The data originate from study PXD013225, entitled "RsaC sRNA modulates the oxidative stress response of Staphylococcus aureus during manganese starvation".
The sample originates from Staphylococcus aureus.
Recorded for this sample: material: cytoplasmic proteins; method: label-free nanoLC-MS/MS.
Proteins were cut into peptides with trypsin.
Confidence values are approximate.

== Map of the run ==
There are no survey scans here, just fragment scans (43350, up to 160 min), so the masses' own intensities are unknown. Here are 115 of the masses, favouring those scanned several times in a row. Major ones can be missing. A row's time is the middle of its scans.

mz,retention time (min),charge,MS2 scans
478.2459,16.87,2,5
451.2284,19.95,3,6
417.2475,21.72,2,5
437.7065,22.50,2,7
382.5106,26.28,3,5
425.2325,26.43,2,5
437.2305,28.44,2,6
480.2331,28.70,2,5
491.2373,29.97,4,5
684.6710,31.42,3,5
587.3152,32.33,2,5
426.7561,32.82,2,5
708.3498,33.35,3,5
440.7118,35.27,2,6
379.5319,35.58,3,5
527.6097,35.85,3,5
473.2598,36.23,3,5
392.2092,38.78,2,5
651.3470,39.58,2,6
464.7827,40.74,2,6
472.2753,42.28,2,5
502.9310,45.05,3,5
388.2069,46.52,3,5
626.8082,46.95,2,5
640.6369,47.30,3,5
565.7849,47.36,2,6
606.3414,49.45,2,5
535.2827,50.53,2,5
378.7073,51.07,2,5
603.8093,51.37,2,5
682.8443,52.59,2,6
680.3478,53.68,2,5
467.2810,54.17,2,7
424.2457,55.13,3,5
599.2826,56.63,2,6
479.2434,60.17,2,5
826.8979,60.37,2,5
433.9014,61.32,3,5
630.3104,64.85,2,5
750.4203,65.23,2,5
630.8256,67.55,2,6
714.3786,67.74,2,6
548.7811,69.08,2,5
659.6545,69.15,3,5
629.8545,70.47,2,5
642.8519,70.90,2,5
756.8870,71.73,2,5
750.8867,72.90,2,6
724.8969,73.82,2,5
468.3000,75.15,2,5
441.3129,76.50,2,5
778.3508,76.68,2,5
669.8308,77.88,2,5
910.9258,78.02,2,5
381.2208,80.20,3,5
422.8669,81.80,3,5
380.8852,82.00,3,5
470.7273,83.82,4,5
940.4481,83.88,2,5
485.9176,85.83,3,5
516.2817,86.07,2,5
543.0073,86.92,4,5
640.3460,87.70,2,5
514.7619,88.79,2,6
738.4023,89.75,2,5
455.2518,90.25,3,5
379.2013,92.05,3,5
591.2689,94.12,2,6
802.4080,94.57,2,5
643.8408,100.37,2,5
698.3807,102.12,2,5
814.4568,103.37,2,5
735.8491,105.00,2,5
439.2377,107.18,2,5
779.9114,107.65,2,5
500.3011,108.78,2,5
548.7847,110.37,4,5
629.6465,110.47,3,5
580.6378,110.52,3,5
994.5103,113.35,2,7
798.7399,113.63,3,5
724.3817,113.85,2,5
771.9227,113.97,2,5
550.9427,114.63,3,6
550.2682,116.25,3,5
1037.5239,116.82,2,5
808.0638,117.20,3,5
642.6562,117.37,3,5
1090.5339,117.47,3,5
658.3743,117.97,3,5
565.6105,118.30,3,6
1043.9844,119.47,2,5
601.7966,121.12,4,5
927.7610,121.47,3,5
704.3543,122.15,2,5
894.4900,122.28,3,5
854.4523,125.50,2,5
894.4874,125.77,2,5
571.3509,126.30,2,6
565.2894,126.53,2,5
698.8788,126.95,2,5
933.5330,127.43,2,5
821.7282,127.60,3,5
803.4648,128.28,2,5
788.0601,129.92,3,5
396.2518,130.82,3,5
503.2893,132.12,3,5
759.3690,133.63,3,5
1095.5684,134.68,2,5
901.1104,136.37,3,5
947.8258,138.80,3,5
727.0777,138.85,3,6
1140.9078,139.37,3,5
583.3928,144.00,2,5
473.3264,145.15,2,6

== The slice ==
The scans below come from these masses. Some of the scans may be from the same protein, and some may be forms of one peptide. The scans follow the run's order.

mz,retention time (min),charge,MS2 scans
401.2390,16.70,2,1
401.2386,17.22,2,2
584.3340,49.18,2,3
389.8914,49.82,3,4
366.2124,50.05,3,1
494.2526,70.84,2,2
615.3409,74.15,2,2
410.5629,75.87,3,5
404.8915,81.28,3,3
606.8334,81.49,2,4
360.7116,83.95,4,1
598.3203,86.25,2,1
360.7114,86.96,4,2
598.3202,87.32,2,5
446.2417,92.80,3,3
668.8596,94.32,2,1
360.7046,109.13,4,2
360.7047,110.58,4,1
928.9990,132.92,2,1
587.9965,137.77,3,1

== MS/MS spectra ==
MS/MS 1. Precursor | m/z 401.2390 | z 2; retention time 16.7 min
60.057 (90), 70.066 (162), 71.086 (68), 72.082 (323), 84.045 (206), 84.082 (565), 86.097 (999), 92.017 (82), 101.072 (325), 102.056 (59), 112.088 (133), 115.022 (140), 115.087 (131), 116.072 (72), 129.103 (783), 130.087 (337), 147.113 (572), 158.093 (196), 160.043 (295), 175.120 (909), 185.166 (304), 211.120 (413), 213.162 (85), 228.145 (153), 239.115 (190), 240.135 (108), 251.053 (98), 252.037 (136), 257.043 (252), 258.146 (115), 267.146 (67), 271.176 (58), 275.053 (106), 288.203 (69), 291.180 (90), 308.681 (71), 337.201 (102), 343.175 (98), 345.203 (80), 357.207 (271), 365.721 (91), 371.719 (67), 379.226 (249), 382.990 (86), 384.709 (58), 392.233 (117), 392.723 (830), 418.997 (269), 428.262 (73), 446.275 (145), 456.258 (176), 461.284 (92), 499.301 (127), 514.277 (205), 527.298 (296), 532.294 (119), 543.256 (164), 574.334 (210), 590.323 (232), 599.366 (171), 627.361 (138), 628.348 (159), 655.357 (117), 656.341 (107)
Possible peptides:
- ARQGTIR	near certain, 99%
From: Large ribosomal subunit protein uL4 (rplD, P61058)
Marked peaks: Q-17 immonium at 84.045, L/I immonium at 86.097, Q immonium at 101.072, R-17 immonium at 112.088, y_1-17 at 158.093, y_1 at 175.120, b_2-17 at 211.120, b_2 at 228.145, y_2-17 at 271.176, y_2 at 288.203, y_6-17^2 at 357.207, y_6^2 at 365.721, precursor-18^2 at 392.233, precursor-17^2 at 392.723, y_4-18 at 428.262, y_4 at 446.275, b_5 at 514.277, y_5 at 574.334, a_6 at 599.366, b_6 at 627.361

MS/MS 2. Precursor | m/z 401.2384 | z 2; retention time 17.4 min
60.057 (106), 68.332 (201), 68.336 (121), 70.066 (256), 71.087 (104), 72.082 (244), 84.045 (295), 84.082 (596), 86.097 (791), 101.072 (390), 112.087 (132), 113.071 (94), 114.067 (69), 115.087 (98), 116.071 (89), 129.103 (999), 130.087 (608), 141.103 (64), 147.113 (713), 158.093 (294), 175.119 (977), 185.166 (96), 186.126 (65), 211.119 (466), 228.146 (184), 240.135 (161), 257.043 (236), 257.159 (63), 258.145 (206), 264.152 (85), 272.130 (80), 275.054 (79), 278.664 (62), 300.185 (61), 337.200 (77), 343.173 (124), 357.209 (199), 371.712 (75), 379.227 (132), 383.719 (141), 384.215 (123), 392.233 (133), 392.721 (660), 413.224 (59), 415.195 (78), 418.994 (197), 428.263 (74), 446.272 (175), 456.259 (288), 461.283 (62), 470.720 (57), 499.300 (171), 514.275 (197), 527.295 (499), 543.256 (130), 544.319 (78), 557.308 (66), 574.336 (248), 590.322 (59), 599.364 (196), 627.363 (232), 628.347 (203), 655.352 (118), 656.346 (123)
The same precursor as scan 1. Shared peaks include that scan's b_2, b_5, b_6, y_1, y_4 and y_5.
Possible peptides:
- ARQGTIR	near certain, 99%
From: Large ribosomal subunit protein uL4 (rplD, P61058)
Marked peaks: Q-17 immonium at 84.045, L/I immonium at 86.097, Q immonium at 101.072, R-17 immonium at 112.087, y_1-17 at 158.093, y_1 at 175.119, b_2-17 at 211.119, b_2 at 228.146, y_5-18^2 at 278.664, y_6-17^2 at 357.209, precursor-18^2 at 392.233, precursor-17^2 at 392.721, b_4 at 413.224, y_4-18 at 428.263, y_4 at 446.272, b_5 at 514.275, y_5-17 at 557.308, y_5 at 574.336, a_6 at 599.364, b_6 at 627.363

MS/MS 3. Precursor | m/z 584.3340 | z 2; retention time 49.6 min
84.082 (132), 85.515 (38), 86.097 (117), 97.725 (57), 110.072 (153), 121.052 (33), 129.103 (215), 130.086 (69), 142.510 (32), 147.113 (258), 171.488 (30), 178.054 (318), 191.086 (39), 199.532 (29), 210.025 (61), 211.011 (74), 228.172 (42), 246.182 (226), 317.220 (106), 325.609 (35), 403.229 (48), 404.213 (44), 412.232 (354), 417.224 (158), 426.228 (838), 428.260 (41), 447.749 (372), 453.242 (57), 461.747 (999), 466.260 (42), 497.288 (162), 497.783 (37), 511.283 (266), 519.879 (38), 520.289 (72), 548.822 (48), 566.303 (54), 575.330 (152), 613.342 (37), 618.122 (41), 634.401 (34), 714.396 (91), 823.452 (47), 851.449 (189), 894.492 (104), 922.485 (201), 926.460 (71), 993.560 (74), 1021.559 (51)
Possible peptides:
- ASLRQGTHAVK	near certain, 99%
From: Large ribosomal subunit protein uL4 (rplD, P61058)
Marked peaks: K-17 immonium at 84.082, L/I immonium at 86.097, H immonium at 110.072, y_1-18 at 129.103, y_1-17 at 130.086, y_1 at 147.113, y_2-18 at 228.172, y_2 at 246.182, y_3 at 317.220, b_8-18^2 at 417.224, b_8^2 at 426.228, b_4 at 428.260, b_9^2 at 461.747, b_10^2 at 511.283, y_10^2 at 548.822, precursor-18^2 at 575.330, b_6 at 613.342, b_7 at 714.396, a_8 at 823.452, b_8 at 851.449, a_9 at 894.492, b_9 at 922.485, a_10 at 993.560, b_10 at 1021.559

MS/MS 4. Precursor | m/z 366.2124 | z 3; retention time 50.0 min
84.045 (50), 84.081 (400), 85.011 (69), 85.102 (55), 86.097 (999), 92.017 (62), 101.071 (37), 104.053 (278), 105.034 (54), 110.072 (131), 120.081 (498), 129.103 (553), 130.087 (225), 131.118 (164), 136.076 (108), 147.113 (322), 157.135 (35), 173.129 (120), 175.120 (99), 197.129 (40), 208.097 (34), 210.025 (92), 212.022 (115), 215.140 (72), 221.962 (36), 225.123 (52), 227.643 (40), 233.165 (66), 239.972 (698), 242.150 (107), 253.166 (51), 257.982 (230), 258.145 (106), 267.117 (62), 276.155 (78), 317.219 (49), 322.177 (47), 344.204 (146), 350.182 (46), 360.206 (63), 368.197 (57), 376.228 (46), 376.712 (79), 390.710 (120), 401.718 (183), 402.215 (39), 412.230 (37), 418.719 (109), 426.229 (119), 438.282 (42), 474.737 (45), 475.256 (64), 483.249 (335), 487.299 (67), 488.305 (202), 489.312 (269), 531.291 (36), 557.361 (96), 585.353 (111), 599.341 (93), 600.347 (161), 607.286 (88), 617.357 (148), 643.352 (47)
Compared with scan 3, this peptide measures about 71.04 Da lighter. Shared peaks include that scan's y_1 and y_3. Shifted by that mass, divided by the ion's charge: that scan's b_7 to 643.352 (b_6 here), b_8^2 to 390.710 (b_7^2 here), b_9^2 to 426.229 (b_8^2 here).
Possible peptides:
- SLRQGTHAVK	toss-up, 50%
- anything else	toss-up, 50%
From: Large ribosomal subunit protein uL4 (rplD, P61058), if the peptide is right
Marked peaks: Q-17 immonium at 84.045, K-17 immonium at 84.081, L/I immonium at 86.097, Q immonium at 101.071, H immonium at 110.072, y_1-18 at 129.103, y_1-17 at 130.087, y_1 at 147.113, a_2 at 173.129, y_4^2 at 227.643, y_3 at 317.219, b_6^2 at 322.177, precursor-18^3 at 360.206, b_7^2 at 390.710, b_8^2 at 426.229, b_6 at 643.352

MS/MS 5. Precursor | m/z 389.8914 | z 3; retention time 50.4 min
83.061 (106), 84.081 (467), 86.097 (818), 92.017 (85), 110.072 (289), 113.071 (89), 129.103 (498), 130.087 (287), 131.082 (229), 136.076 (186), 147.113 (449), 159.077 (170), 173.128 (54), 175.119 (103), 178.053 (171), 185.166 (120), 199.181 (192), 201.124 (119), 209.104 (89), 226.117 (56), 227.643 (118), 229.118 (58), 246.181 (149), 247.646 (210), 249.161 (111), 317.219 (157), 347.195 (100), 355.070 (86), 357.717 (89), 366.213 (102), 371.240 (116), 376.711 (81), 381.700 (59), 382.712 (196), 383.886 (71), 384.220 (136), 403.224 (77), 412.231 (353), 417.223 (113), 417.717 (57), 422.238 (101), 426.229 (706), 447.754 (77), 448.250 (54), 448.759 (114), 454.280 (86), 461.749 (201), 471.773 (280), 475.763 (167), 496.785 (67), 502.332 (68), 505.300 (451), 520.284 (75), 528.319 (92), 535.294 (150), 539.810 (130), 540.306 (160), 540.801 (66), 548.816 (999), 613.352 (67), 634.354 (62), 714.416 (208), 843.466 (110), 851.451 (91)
The same neutral mass as scan 3, in a different charge state. Recurring here: that scan's b_8, b_8^2, b_9^2, y_1, y_2, y_3 and y_10^2.
Possible peptides:
- ASLRQGTHAVK	near certain, 99%
From: Large ribosomal subunit protein uL4 (rplD, P61058)
Marked peaks: K-17 immonium at 84.081, L/I immonium at 86.097, H immonium at 110.072, y_1-18 at 129.103, y_1-17 at 130.087, a_2 at 131.082, y_1 at 147.113, b_2 at 159.077, internal-SL-28 at 173.128, internal-SL at 201.124, internal-HA at 209.104, y_4^2 at 227.643, y_2 at 246.181, y_3 at 317.219, y_10^3 at 366.213, precursor-18^3 at 383.886, precursor-17^3 at 384.220, b_8-18^2 at 417.223, b_8-17^2 at 417.717, b_8^2 at 426.229, y_8^2 at 448.759, y_4 at 454.280, b_9^2 at 461.749, y_9-17^2 at 496.785, y_9^2 at 505.300, y_10-18^2 at 539.810, y_10-17^2 at 540.306, y_10^2 at 548.816, b_8 at 851.451

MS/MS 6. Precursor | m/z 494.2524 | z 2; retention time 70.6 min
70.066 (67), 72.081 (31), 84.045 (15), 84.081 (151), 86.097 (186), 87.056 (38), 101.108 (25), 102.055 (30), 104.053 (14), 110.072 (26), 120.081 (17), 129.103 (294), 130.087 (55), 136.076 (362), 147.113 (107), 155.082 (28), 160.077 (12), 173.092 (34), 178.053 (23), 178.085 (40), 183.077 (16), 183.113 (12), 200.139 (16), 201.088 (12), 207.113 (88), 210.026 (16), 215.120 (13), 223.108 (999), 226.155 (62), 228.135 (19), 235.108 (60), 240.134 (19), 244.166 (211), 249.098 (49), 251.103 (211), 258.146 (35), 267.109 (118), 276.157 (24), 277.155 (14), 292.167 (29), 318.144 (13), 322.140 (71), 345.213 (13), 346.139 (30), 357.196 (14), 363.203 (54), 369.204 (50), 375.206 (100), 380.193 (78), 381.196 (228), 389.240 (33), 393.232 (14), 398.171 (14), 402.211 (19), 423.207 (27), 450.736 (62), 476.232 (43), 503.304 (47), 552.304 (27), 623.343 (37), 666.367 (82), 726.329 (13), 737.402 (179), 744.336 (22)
Possible peptides:
- SYAYKMPK	near certain, 99%
From: Large ribosomal subunit protein uL4 (rplD, P61058)
Marked peaks: P immonium at 70.066, K-17 immonium at 84.081, K immonium at 101.108, M immonium at 104.053, y_1-18 at 129.103, y_1-17 at 130.087, Y immonium at 136.076, y_1 at 147.113, internal-YA-28 at 207.113, a_2 at 223.108, y_2-18 at 226.155, internal-YA at 235.108, y_2 at 244.166, b_2 at 251.103, internal-YK at 292.167, b_3 at 322.140, y_3-18 at 357.196, internal-AYK at 363.203, y_6^2 at 369.204, y_3 at 375.206, internal-YAY at 398.171, internal-YKM at 423.207, y_7^2 at 450.736, y_4 at 503.304, y_5 at 666.367, b_6-18 at 726.329, y_6 at 737.402, b_6 at 744.336

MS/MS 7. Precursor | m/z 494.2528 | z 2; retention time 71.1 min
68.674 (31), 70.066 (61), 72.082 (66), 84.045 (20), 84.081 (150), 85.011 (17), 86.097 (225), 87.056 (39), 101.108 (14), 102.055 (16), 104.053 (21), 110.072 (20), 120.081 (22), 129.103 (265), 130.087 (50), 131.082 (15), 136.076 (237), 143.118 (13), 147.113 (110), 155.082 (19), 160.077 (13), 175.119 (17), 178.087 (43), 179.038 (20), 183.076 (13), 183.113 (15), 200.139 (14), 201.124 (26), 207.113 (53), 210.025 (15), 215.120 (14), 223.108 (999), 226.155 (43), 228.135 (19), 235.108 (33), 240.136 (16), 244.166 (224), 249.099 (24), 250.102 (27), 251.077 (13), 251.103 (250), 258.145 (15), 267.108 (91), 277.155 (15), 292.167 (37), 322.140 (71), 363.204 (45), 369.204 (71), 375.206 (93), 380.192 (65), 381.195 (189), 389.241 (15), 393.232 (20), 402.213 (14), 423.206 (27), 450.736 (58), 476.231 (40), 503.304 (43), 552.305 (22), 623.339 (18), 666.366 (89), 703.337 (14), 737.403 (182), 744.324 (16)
The same precursor as scan 6. The peaks in common include that scan's y_1, y_2, y_3, y_4, y_5, y_6, y_6^2 and y_7^2.
Possible peptides:
- SYAYKMPK	near certain, 99%
From: Large ribosomal subunit protein uL4 (rplD, P61058)
Marked peaks: P immonium at 70.066, K-17 immonium at 84.081, K immonium at 101.108, M immonium at 104.053, y_1-18 at 129.103, y_1-17 at 130.087, Y immonium at 136.076, y_1 at 147.113, internal-YA-28 at 207.113, a_2 at 223.108, y_2-18 at 226.155, internal-YA at 235.108, y_2 at 244.166, b_2 at 251.103, internal-YK at 292.167, b_3 at 322.140, internal-AYK at 363.204, y_6^2 at 369.204, y_3 at 375.206, internal-YKM at 423.206, y_7^2 at 450.736, y_4 at 503.304, y_5 at 666.366, y_6 at 737.403

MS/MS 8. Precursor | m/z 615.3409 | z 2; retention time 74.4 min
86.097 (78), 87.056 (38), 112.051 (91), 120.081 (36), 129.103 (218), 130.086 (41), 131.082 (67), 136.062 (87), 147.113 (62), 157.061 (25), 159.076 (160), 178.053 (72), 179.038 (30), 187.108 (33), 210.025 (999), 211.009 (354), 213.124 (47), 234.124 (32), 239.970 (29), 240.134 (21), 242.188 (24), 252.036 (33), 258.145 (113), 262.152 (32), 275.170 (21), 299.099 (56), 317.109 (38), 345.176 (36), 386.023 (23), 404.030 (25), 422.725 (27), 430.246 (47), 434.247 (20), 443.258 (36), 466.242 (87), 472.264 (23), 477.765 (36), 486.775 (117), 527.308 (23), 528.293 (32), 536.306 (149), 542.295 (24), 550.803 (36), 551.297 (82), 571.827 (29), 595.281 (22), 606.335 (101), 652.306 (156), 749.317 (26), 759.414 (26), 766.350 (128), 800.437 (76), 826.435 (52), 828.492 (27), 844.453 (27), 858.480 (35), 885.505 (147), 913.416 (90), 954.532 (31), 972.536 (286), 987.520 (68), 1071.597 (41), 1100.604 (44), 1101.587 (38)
Possible peptides:
- SAVSGGGRKPWK	near certain, 99%
From: Large ribosomal subunit protein uL4 (rplD, P61058)
Marked peaks: y_1-18 at 129.103, y_1-17 at 130.086, a_2 at 131.082, y_1 at 147.113, b_2 at 159.076, b_3-18 at 240.134, b_3 at 258.145, b_4 at 345.176, y_3 at 430.246, y_8^2 at 443.258, y_9-18^2 at 477.765, y_9^2 at 486.775, y_10-18^2 at 527.308, y_10^2 at 536.306, b_11^2 at 542.295, y_11^2 at 571.827, precursor-18^2 at 606.335, b_9 at 800.437, y_7 at 828.492, y_8 at 885.505, y_9-18 at 954.532, y_9 at 972.536, y_10 at 1071.597

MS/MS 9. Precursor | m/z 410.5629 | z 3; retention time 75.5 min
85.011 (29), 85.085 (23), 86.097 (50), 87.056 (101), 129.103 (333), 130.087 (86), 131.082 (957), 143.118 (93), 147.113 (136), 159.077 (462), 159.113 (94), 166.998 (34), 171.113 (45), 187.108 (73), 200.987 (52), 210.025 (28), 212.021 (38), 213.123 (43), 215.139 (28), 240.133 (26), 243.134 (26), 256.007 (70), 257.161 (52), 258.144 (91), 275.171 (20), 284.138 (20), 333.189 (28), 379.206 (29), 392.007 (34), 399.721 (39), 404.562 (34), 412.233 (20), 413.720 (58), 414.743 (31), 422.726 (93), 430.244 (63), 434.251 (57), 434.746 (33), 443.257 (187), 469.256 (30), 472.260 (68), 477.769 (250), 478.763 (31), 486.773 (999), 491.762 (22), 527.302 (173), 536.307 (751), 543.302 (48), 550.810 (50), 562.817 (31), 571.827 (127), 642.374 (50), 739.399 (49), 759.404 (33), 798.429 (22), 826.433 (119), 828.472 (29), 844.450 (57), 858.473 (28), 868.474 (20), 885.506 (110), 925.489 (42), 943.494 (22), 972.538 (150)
The same neutral mass as scan 8, at another charge. The peaks in common include scan 8's y_1, y_3, y_8, y_8^2, y_9, y_9^2, y_10^2 and y_11^2.
Possible peptides:
- SAVSGGGRKPWK	near certain, 99%
From: Large ribosomal subunit protein uL4 (rplD, P61058)
Marked peaks: y_1-18 at 129.103, y_1-17 at 130.087, a_2 at 131.082, internal-AV-28 at 143.118, y_1 at 147.113, b_2 at 159.077, internal-VS-28 at 159.113, internal-AV at 171.113, internal-VS at 187.108, b_3-18 at 240.133, b_3 at 258.144, internal-PW at 284.138, y_2 at 333.189, precursor-18^3 at 404.562, y_3-18 at 412.233, y_7^2 at 414.743, y_3 at 430.244, y_8-17^2 at 434.746, y_8^2 at 443.257, y_9-18^2 at 477.769, y_9^2 at 486.773, y_10-18^2 at 527.302, y_10^2 at 536.307, y_11-18^2 at 562.817, y_11^2 at 571.827, y_8-17 at 868.474, y_8 at 885.506, y_9 at 972.538

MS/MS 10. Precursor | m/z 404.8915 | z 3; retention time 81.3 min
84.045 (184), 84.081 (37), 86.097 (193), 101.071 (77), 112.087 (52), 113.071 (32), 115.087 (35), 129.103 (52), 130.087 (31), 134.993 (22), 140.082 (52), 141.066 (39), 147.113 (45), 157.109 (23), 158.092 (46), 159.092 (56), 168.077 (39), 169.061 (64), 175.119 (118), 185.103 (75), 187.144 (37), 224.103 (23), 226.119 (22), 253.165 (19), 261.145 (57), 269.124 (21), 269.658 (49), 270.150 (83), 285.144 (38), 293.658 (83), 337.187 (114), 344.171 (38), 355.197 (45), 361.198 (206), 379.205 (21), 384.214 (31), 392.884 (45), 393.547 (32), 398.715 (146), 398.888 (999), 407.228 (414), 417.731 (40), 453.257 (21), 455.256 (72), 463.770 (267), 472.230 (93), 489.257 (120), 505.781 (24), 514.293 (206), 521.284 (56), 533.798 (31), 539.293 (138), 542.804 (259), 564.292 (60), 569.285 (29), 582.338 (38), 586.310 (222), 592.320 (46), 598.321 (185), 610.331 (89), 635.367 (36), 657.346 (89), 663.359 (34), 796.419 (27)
Possible peptides:
- QGTIRAPQWR	near certain, 99%
From: Large ribosomal subunit protein uL4 (rplD, P61058)
Marked peaks: Q-17 immonium at 84.045, L/I immonium at 86.097, a_1 at 101.071, R-17 immonium at 112.087, y_1-18 at 157.109, a_2 at 158.092, W immonium at 159.092, b_2-18 at 168.077, b_2-17 at 169.061, y_1 at 175.119, internal-PQ at 226.119, b_3-18 at 269.124, b_5-18^2 at 269.658, b_5-17^2 at 270.150, y_4-17^2 at 285.144, y_4^2 at 293.658, y_2-17 at 344.171, y_2 at 361.198, y_6-17^2 at 398.715, precursor-18^3 at 398.888, y_6^2 at 407.228, b_8-18^2 at 417.731, internal-RAPQ at 453.257, y_7-17^2 at 455.256, y_7^2 at 463.770, y_3-17 at 472.230, y_3 at 489.257, y_8-17^2 at 505.781, y_8^2 at 514.293, y_9-18^2 at 533.798, b_5-17 at 539.293, y_9^2 at 542.804, y_4-17 at 569.285, y_4 at 586.310, b_6-17 at 610.331, y_5 at 657.346, y_6-17 at 796.419

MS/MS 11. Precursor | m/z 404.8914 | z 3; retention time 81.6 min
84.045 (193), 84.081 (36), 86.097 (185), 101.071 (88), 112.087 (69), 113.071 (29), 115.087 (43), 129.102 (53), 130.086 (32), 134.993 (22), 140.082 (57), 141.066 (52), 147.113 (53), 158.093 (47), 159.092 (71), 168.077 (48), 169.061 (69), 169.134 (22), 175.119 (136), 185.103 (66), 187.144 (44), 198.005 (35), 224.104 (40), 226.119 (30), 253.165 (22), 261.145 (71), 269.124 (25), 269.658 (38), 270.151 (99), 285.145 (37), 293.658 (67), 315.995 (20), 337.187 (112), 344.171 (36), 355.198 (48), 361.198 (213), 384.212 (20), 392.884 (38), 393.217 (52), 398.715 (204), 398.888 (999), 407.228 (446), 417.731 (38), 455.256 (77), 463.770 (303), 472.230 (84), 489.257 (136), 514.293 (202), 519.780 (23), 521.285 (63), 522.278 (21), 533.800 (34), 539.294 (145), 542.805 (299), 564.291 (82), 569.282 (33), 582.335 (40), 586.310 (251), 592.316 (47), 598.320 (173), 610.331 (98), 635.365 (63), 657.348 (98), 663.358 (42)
The same precursor as scan 10 and at about the same time. Shared peaks include that scan's y_3, y_4, y_4^2, y_5, y_6^2, y_7^2, y_8^2 and y_9^2.
Possible peptides:
- QGTIRAPQWR	near certain, 99%
From: Large ribosomal subunit protein uL4 (rplD, P61058)
Marked peaks: Q-17 immonium at 84.045, L/I immonium at 86.097, a_1 at 101.071, R-17 immonium at 112.087, a_2 at 158.093, W immonium at 159.092, b_2-18 at 168.077, b_2-17 at 169.061, y_1 at 175.119, internal-PQ at 226.119, b_3-18 at 269.124, b_5-18^2 at 269.658, b_5-17^2 at 270.151, y_4-17^2 at 285.145, y_4^2 at 293.658, y_2-17 at 344.171, y_2 at 361.198, y_6-17^2 at 398.715, precursor-18^3 at 398.888, y_6^2 at 407.228, b_8-18^2 at 417.731, y_7-17^2 at 455.256, y_7^2 at 463.770, y_3-17 at 472.230, y_3 at 489.257, y_8^2 at 514.293, b_9^2 at 519.780, y_9-18^2 at 533.800, b_5-17 at 539.294, y_9^2 at 542.805, y_4-17 at 569.282, y_4 at 586.310, b_6-17 at 610.331, y_5 at 657.348

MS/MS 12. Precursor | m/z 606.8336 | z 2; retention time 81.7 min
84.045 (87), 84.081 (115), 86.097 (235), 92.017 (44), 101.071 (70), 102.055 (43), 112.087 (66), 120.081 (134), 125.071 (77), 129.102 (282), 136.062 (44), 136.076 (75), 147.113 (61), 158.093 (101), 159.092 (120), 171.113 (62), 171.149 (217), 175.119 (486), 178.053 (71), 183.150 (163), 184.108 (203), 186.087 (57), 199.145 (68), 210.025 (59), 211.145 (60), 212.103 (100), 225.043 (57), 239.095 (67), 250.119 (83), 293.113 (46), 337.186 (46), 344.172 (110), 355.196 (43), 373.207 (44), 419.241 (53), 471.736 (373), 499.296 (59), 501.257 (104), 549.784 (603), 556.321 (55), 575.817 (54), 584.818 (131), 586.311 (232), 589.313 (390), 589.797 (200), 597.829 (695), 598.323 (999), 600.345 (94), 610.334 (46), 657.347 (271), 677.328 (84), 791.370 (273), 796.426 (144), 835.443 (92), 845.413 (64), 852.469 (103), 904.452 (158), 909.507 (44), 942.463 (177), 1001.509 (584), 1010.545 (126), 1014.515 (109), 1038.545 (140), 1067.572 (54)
Same neutral mass as scan 10, in a different charge state and at about the same time. Shared peaks include that scan's y_1, y_4 and y_5.
Possible peptides:
- QGTIRAPQWR	near certain, 99%
From: Large ribosomal subunit protein uL4 (rplD, P61058)
Marked peaks: Q-17 immonium at 84.045, L/I immonium at 86.097, a_1 at 101.071, R-17 immonium at 112.087, a_2 at 158.093, W immonium at 159.092, y_1 at 175.119, b_2 at 186.087, y_2-17 at 344.172, b_5 at 556.321, y_4 at 586.311, precursor-18^2 at 597.829, precursor-17^2 at 598.323, b_6-17 at 610.334, y_5 at 657.347, y_6-17 at 796.426, b_8-17 at 835.443, b_8 at 852.469, y_7-17 at 909.507, y_8-17 at 1010.545, b_9 at 1038.545, y_9-17 at 1067.572
Further peaks fit a co-eluting peptide: NPPINEEMLR [z=2] - b_2 at 212.103, y_3 at 419.241, y_5 at 677.328, y_6 at 791.370, y_7 at 904.452, y_8 at 1001.509

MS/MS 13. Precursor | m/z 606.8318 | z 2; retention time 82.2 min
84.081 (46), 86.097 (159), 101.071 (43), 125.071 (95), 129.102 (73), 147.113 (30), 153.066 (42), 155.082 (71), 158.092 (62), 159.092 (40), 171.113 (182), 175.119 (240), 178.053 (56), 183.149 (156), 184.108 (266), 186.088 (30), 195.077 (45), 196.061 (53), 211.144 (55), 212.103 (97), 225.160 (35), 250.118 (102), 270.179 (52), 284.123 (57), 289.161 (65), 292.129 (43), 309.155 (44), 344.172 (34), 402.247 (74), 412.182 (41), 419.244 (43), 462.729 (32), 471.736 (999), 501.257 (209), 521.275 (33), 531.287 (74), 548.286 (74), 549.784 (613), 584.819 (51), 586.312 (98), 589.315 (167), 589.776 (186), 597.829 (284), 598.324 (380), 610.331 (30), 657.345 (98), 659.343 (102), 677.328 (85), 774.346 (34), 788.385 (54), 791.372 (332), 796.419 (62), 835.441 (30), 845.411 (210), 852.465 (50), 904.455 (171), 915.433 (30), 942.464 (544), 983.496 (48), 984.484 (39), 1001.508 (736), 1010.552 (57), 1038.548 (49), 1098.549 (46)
The same neutral mass as scan 11, at another charge. Shared peaks include scan 11's y_1, y_4 and y_5.
Possible peptides:
- QGTIRAPQWR	near certain, 99%
From: Large ribosomal subunit protein uL4 (rplD, P61058)
Marked peaks: L/I immonium at 86.097, a_1 at 101.071, a_2 at 158.092, W immonium at 159.092, y_1 at 175.119, b_2 at 186.088, y_2-17 at 344.172, y_4 at 586.312, precursor-18^2 at 597.829, precursor-17^2 at 598.324, b_6-17 at 610.331, y_5 at 657.345, y_6-17 at 796.419, b_8-17 at 835.441, b_8 at 852.465, y_8-17 at 1010.552, b_9 at 1038.548
Further peaks fit a co-eluting peptide: IGVPGEQELGGR [z=2] - b_2 at 171.113, b_3 at 270.179, y_3 at 289.161, y_4 at 402.247, y_5 at 531.287, y_6 at 659.343, y_7 at 788.385, y_8 at 845.411, y_9 at 942.464, y_11 at 1098.549

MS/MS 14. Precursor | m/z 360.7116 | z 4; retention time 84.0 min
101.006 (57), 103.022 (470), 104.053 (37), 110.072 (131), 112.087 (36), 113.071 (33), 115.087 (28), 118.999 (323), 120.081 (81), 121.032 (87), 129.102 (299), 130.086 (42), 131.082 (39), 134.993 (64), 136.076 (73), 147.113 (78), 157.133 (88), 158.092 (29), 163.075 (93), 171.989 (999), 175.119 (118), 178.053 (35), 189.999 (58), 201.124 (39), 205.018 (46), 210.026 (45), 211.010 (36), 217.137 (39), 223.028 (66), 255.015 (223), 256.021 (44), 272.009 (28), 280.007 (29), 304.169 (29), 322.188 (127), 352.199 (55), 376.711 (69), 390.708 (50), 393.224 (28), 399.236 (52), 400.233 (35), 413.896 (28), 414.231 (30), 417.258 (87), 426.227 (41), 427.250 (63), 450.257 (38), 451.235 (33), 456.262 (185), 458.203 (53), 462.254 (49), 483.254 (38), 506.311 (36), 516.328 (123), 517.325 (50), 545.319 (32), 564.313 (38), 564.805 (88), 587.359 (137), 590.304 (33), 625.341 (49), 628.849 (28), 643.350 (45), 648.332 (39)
Possible peptides:
- ASLRQGTHAVKNR picked at isotope +2	very likely, 90%
From: Large ribosomal subunit protein uL4 (rplD, P61058)
Marked peaks: H immonium at 110.072, R-17 immonium at 112.087, a_2 at 131.082, y_1-17 at 158.092, y_1 at 175.119, y_3-17 at 400.233, y_3 at 417.258, b_8^2 at 426.227, y_11^3 at 427.250, y_12^3 at 456.262, y_4 at 516.328, y_5 at 587.359

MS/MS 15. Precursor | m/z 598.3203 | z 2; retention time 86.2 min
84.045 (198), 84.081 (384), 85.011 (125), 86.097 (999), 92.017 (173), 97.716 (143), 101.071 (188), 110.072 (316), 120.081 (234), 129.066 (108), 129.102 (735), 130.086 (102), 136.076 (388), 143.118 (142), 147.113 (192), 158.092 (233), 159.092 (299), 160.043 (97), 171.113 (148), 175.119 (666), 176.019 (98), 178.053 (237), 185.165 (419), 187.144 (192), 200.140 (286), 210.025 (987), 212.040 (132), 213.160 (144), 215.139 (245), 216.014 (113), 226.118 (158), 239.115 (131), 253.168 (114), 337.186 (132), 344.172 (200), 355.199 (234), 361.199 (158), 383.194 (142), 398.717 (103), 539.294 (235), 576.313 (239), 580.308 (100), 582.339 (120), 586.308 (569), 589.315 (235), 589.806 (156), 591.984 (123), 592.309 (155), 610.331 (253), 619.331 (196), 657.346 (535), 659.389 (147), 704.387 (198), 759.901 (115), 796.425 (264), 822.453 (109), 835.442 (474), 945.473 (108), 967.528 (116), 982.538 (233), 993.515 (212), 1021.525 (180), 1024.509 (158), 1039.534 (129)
Relative to scan 13, this peptide measures about 17.02 Da lighter. The peaks in common include scan 13's y_1, y_4 and y_5. Moved by the same mass: scan 13's b_8 to 835.442, b_9 to 1021.525.
Possible peptides:
- [-17.0265]-QGTIRAPQWR	near certain, 99%
From: Large ribosomal subunit protein uL4 (rplD, P61058)
Marked peaks: a_1 at 84.045, L/I immonium at 86.097, Q immonium at 101.071, y_1-17 at 158.092, W immonium at 159.092, y_1 at 175.119, y_2-17 at 344.172, a_4 at 355.199, y_2 at 361.199, b_4 at 383.194, y_6-17^2 at 398.717, b_5 at 539.294, a_6 at 582.339, y_4 at 586.308, precursor-18^2 at 589.315, precursor-17^2 at 589.806, b_6 at 610.331, y_5 at 657.346, y_6-17 at 796.425, b_8 at 835.442, b_9 at 1021.525

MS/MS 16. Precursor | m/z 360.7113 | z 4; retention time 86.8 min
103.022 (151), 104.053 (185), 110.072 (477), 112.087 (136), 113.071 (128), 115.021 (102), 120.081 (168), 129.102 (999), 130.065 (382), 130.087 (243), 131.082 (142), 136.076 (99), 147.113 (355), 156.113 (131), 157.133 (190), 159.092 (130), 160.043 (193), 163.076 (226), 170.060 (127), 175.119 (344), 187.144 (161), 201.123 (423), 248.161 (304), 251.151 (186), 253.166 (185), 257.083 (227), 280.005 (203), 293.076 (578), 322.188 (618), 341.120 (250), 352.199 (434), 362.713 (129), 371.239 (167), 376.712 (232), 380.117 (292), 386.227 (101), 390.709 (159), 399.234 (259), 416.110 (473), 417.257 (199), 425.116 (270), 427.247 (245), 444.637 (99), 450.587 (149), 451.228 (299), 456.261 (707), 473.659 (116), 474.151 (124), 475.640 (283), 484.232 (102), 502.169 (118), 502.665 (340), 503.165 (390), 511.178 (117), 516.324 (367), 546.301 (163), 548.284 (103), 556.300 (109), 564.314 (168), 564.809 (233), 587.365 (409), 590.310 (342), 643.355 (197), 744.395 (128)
Possible peptides:
- ASLRQGTHAVKNR picked at isotope +2	very likely, 90%
From: Large ribosomal subunit protein uL4 (rplD, P61058)
Marked peaks: H immonium at 110.072, R-17 immonium at 112.087, a_2 at 131.082, y_1 at 175.119, y_6^2 at 362.713, y_3 at 417.257, y_11^3 at 427.247, y_12^3 at 456.261, y_4 at 516.324, y_5 at 587.365

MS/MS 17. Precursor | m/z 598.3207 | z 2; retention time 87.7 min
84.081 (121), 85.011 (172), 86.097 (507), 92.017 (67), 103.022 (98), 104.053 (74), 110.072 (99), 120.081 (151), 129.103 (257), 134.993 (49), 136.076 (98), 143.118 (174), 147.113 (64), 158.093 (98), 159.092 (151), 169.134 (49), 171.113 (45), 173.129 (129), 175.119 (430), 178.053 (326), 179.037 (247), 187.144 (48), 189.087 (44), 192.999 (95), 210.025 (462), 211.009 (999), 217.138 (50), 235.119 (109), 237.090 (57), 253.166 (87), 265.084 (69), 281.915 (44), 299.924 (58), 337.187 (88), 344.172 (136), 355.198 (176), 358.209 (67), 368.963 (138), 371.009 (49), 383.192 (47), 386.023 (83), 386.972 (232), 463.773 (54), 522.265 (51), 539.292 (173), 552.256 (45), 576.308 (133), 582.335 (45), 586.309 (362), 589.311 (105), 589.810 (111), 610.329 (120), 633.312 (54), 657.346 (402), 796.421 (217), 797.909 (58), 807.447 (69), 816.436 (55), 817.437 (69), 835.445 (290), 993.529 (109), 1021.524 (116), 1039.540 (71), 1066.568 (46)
Same precursor as scan 15. Shared peaks include that scan's b_4, b_5, b_6, b_8, b_9, y_1, y_4 and y_5.
Possible peptides:
- [-17.0265]-QGTIRAPQWR	near certain, 99%
From: Large ribosomal subunit protein uL4 (rplD, P61058)
Marked peaks: L/I immonium at 86.097, y_1-17 at 158.093, W immonium at 159.092, y_1 at 175.119, y_2-17 at 344.172, a_4 at 355.198, b_4 at 383.192, y_7^2 at 463.773, b_5-17 at 522.265, b_5 at 539.292, a_6 at 582.335, y_4 at 586.309, precursor-18^2 at 589.311, precursor-17^2 at 589.810, b_6 at 610.329, y_5 at 657.346, y_6-17 at 796.421, a_8 at 807.447, b_8-18 at 817.437, b_8 at 835.445, a_9 at 993.529, b_9 at 1021.524

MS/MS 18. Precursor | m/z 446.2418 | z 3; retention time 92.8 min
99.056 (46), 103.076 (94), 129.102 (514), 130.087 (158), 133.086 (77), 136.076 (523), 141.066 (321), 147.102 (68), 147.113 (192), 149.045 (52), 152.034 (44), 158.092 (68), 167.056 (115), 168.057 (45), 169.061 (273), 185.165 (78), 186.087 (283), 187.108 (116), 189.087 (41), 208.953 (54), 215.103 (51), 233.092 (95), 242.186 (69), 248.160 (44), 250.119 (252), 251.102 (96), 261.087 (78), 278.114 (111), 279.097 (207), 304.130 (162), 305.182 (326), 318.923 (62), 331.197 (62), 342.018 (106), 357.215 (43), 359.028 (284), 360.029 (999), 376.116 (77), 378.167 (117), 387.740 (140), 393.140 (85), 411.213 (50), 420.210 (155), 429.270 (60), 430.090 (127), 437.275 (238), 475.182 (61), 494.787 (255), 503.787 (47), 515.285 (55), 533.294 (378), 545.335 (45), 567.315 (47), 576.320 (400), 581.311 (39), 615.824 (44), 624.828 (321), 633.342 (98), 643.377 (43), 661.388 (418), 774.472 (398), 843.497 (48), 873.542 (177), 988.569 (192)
Possible peptides:
- ANYDVLKLDGTK	near certain, 99%
From: Large ribosomal subunit protein uL4 (rplD, P61058)
Marked peaks: y_1-18 at 129.102, y_1-17 at 130.087, Y immonium at 136.076, y_1 at 147.113, a_2 at 158.092, b_2-17 at 169.061, b_2 at 186.087, internal-DV-28 at 187.108, internal-DV at 215.103, internal-LK at 242.186, y_2 at 248.160, internal-NY-28 at 250.119, internal-YD-28 at 251.102, internal-NY at 278.114, internal-YD at 279.097, y_3 at 305.182, y_6^2 at 331.197, internal-KLD at 357.215, internal-YDV at 378.167, y_7^2 at 387.740, internal-NYD at 393.140, y_4 at 420.210, y_8^2 at 437.275, y_9^2 at 494.787, y_5-18 at 515.285, y_5 at 533.294, y_10-18^2 at 567.315, y_10^2 at 576.320, y_11-17^2 at 624.828, y_11^2 at 633.342, y_6-18 at 643.377, y_6 at 661.388, y_7 at 774.472, y_8 at 873.542, y_9 at 988.569

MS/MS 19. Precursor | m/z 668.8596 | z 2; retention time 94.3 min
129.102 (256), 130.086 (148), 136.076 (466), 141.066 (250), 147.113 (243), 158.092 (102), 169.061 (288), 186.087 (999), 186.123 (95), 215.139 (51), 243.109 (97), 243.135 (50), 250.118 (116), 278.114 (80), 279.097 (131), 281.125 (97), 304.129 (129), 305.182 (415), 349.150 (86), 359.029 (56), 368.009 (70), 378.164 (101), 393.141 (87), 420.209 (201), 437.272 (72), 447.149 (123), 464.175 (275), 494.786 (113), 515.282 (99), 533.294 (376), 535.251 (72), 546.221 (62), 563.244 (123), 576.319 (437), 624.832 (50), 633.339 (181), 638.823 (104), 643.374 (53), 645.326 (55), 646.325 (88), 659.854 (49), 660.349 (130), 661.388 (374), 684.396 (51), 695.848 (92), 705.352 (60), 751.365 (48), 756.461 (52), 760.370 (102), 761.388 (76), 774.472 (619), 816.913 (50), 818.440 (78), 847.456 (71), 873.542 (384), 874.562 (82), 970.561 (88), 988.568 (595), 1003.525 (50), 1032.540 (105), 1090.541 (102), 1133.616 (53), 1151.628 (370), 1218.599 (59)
The same neutral mass as scan 18, in a different charge state, but 2 min later. Recurring here: that scan's y_6, y_7, y_8, y_8^2, y_9, y_9^2, y_10^2 and y_11^2.
Possible peptides:
- ANYDVLKLDGTK	near certain, 99%
From: Large ribosomal subunit protein uL4 (rplD, P61058)
Marked peaks: y_1-18 at 129.102, y_1-17 at 130.086, Y immonium at 136.076, y_1 at 147.113, a_2 at 158.092, b_2-17 at 169.061, b_2 at 186.087, internal-NY-28 at 250.118, internal-NY at 278.114, internal-YD at 279.097, y_3 at 305.182, b_3 at 349.150, internal-YDV at 378.164, internal-NYD at 393.141, y_4 at 420.209, y_8^2 at 437.272, b_4-17 at 447.149, b_4 at 464.175, y_9^2 at 494.786, y_5-18 at 515.282, y_5 at 533.294, a_5 at 535.251, b_5-17 at 546.221, b_5 at 563.244, y_10^2 at 576.319, y_11-17^2 at 624.832, y_11^2 at 633.339, y_6-18 at 643.374, precursor-18^2 at 659.854, precursor-17^2 at 660.349, y_6 at 661.388, y_7-18 at 756.461, y_7 at 774.472, y_8 at 873.542, y_9-18 at 970.561, y_9 at 988.568, b_9 at 1032.540, y_10-18 at 1133.616, y_10 at 1151.628

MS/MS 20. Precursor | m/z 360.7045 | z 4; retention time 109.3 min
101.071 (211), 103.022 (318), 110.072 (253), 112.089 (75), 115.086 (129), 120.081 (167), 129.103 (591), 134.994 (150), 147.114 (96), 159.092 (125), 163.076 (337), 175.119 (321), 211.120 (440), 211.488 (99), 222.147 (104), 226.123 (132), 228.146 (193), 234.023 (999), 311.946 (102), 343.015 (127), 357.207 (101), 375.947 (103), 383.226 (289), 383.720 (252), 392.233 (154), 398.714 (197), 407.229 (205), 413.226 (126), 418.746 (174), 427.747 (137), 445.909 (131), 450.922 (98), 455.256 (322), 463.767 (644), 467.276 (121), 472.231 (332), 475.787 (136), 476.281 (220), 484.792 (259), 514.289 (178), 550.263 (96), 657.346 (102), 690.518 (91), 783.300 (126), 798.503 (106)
Against scan 10, this peptide measures about 227.14 Da heavier. Shared peaks include scan 10's y_1, y_5, y_6^2, y_7^2 and y_8^2.
Possible peptides:
- ARQGTIRAPQWR	near certain, 99%
From: Large ribosomal subunit protein uL4 (rplD, P61058)
Marked peaks: Q immonium at 101.071, W immonium at 159.092, y_1 at 175.119, b_2-17 at 211.120, b_2 at 228.146, b_7-18^2 at 383.226, b_7-17^2 at 383.720, b_7^2 at 392.233, y_6-17^2 at 398.714, y_6^2 at 407.229, b_4 at 413.226, b_8-18^2 at 418.746, b_8^2 at 427.747, y_7-17^2 at 455.256, y_7^2 at 463.767, b_9-18^2 at 467.276, y_3-17 at 472.231, b_9^2 at 476.281, y_8^2 at 514.289, y_5 at 657.346

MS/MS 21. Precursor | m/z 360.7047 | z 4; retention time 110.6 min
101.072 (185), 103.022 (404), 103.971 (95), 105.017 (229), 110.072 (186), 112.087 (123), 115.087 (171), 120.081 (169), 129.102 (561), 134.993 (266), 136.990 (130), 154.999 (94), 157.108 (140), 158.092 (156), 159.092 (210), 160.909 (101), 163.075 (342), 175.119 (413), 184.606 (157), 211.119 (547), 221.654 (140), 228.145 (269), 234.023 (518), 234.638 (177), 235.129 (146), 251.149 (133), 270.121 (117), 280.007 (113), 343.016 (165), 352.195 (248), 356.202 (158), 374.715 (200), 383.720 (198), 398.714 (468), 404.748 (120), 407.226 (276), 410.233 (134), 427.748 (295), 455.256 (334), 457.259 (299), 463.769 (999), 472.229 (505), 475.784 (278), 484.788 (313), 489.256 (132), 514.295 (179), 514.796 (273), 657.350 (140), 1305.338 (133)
The same precursor as scan 20. Recurring here: scan 20's b_2, b_8^2, y_1, y_5, y_6^2, y_7^2 and y_8^2.
Possible peptides:
- ARQGTIRAPQWR	near certain, 99%
From: Large ribosomal subunit protein uL4 (rplD, P61058)
Marked peaks: Q immonium at 101.072, R-17 immonium at 112.087, y_1-18 at 157.108, y_1-17 at 158.092, W immonium at 159.092, y_1 at 175.119, b_2-17 at 211.119, b_2 at 228.145, b_3 at 356.202, b_7-17^2 at 383.720, y_6-17^2 at 398.714, y_6^2 at 407.226, b_8^2 at 427.748, y_7-17^2 at 455.256, y_7^2 at 463.769, y_3-17 at 472.229, y_3 at 489.256, y_8^2 at 514.295, y_5 at 657.350

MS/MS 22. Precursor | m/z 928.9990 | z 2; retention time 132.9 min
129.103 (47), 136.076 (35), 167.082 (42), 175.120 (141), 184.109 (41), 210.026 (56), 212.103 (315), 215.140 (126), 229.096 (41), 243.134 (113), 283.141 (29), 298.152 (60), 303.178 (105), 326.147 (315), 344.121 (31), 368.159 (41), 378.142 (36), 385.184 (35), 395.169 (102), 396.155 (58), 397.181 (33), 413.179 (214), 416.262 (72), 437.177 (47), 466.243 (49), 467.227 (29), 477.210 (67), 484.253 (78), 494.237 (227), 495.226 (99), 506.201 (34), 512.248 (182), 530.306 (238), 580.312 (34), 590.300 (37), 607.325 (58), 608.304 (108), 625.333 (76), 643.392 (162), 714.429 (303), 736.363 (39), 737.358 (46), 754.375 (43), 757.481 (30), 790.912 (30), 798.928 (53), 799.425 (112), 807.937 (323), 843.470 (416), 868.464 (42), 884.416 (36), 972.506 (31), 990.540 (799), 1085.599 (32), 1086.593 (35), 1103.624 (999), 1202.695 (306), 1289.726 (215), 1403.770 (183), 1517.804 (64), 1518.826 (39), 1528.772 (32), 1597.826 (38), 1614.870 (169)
Possible peptides:
- IEPNNSVLFEAINLQR	near certain, 99%
From: Large ribosomal subunit protein uL4 (rplD, P61058)
Marked peaks: y_1 at 175.120, internal-PN-28 at 184.109, internal-PN at 212.103, a_2 at 215.140, internal-NN at 229.096, b_2 at 243.134, y_2 at 303.178, internal-PNN at 326.147, internal-PNNS at 413.179, y_3 at 416.262, internal-PNNSV at 512.248, y_4 at 530.306, internal-PNNSVL at 625.333, y_5 at 643.392, y_6 at 714.429, b_7-18 at 736.363, b_7 at 754.375, y_14-18^2 at 798.928, y_14-17^2 at 799.425, y_14^2 at 807.937, y_7 at 843.470, y_8 at 990.540, y_9-17 at 1086.593, y_9 at 1103.624, y_10 at 1202.695, y_11 at 1289.726, y_12 at 1403.770, y_13 at 1517.804, y_14-17 at 1597.826, y_14 at 1614.870

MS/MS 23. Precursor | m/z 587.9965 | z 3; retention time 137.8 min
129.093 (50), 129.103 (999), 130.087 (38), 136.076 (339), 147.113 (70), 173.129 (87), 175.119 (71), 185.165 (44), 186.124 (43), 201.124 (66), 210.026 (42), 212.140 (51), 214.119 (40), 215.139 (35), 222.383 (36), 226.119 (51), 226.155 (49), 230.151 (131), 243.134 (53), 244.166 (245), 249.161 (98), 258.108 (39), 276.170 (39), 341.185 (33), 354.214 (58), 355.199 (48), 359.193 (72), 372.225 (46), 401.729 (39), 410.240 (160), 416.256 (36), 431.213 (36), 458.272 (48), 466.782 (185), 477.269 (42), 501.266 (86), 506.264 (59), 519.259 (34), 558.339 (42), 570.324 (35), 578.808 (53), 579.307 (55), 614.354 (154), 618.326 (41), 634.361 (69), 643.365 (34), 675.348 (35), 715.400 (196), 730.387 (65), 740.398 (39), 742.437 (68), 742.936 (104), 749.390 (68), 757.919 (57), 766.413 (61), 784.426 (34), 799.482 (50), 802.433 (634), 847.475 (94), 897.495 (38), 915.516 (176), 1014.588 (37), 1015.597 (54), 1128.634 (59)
Possible peptides:
- TKEFKNVLSTLEQPK	near certain, 99%
From: Large ribosomal subunit protein uL4 (rplD, P61058)
Marked peaks: y_1-18 at 129.103, y_1-17 at 130.087, y_1 at 147.113, internal-LS-28 at 173.129, internal-NV-28 at 186.124, internal-LS at 201.124, b_2-18 at 212.140, internal-NV at 214.119, internal-TL at 215.139, internal-QP at 226.119, y_2-18 at 226.155, b_2 at 230.151, internal-LE at 243.134, y_2 at 244.166, internal-EQ at 258.108, internal-FK at 276.170, b_3-18 at 341.185, y_3-18 at 354.214, y_3-17 at 355.199, b_3 at 359.193, y_3 at 372.225, internal-STLE at 431.213, y_4 at 501.266, b_4 at 506.264, internal-EFKN at 519.259, y_5 at 614.354, b_5 at 634.361, y_6 at 715.400, b_6-18 at 730.387, y_13-18^2 at 757.919, y_7-18 at 784.426, y_7 at 802.433, b_7 at 847.475, y_8-18 at 897.495, y_8 at 915.516, y_9 at 1014.588, y_10 at 1128.634

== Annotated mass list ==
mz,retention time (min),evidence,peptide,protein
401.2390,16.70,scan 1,ARQGTIR,rplD
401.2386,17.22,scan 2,ARQGTIR,rplD
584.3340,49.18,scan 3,ASLRQGTHAVK,rplD
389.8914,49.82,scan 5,ASLRQGTHAVK,rplD
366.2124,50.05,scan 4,SLRQGTHAVK (uncertain),"rplD, if the peptide is right"
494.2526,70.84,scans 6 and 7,SYAYKMPK,rplD
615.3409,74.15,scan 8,SAVSGGGRKPWK,rplD
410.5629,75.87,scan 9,SAVSGGGRKPWK,rplD
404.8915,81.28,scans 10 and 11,QGTIRAPQWR,rplD
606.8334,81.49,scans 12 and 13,QGTIRAPQWR,rplD
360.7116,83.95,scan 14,ASLRQGTHAVKNR picked at isotope +2,rplD
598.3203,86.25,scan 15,[-17.0265]-QGTIRAPQWR,rplD
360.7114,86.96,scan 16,ASLRQGTHAVKNR picked at isotope +2,rplD
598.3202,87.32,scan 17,[-17.0265]-QGTIRAPQWR,rplD
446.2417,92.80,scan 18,ANYDVLKLDGTK,rplD
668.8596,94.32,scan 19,ANYDVLKLDGTK,rplD
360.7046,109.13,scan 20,ARQGTIRAPQWR,rplD
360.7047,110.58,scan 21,ARQGTIRAPQWR,rplD
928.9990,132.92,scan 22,IEPNNSVLFEAINLQR,rplD
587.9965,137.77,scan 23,TKEFKNVLSTLEQPK,rplD

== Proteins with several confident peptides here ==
- Scans 1, 2, 3, 5, 6, 7, 8, 9, 10, 11, 12, 13, 14, 15, 16, 17, 18, 19, 20, 21, 22 and 23: 10 peptides of Large ribosomal subunit protein uL4 (rplD, P61058). These scans cover residues 2-13, 26-66, 73-84, 96-103 and 136-150 of its 207 residues. Scan 4 may belong here too.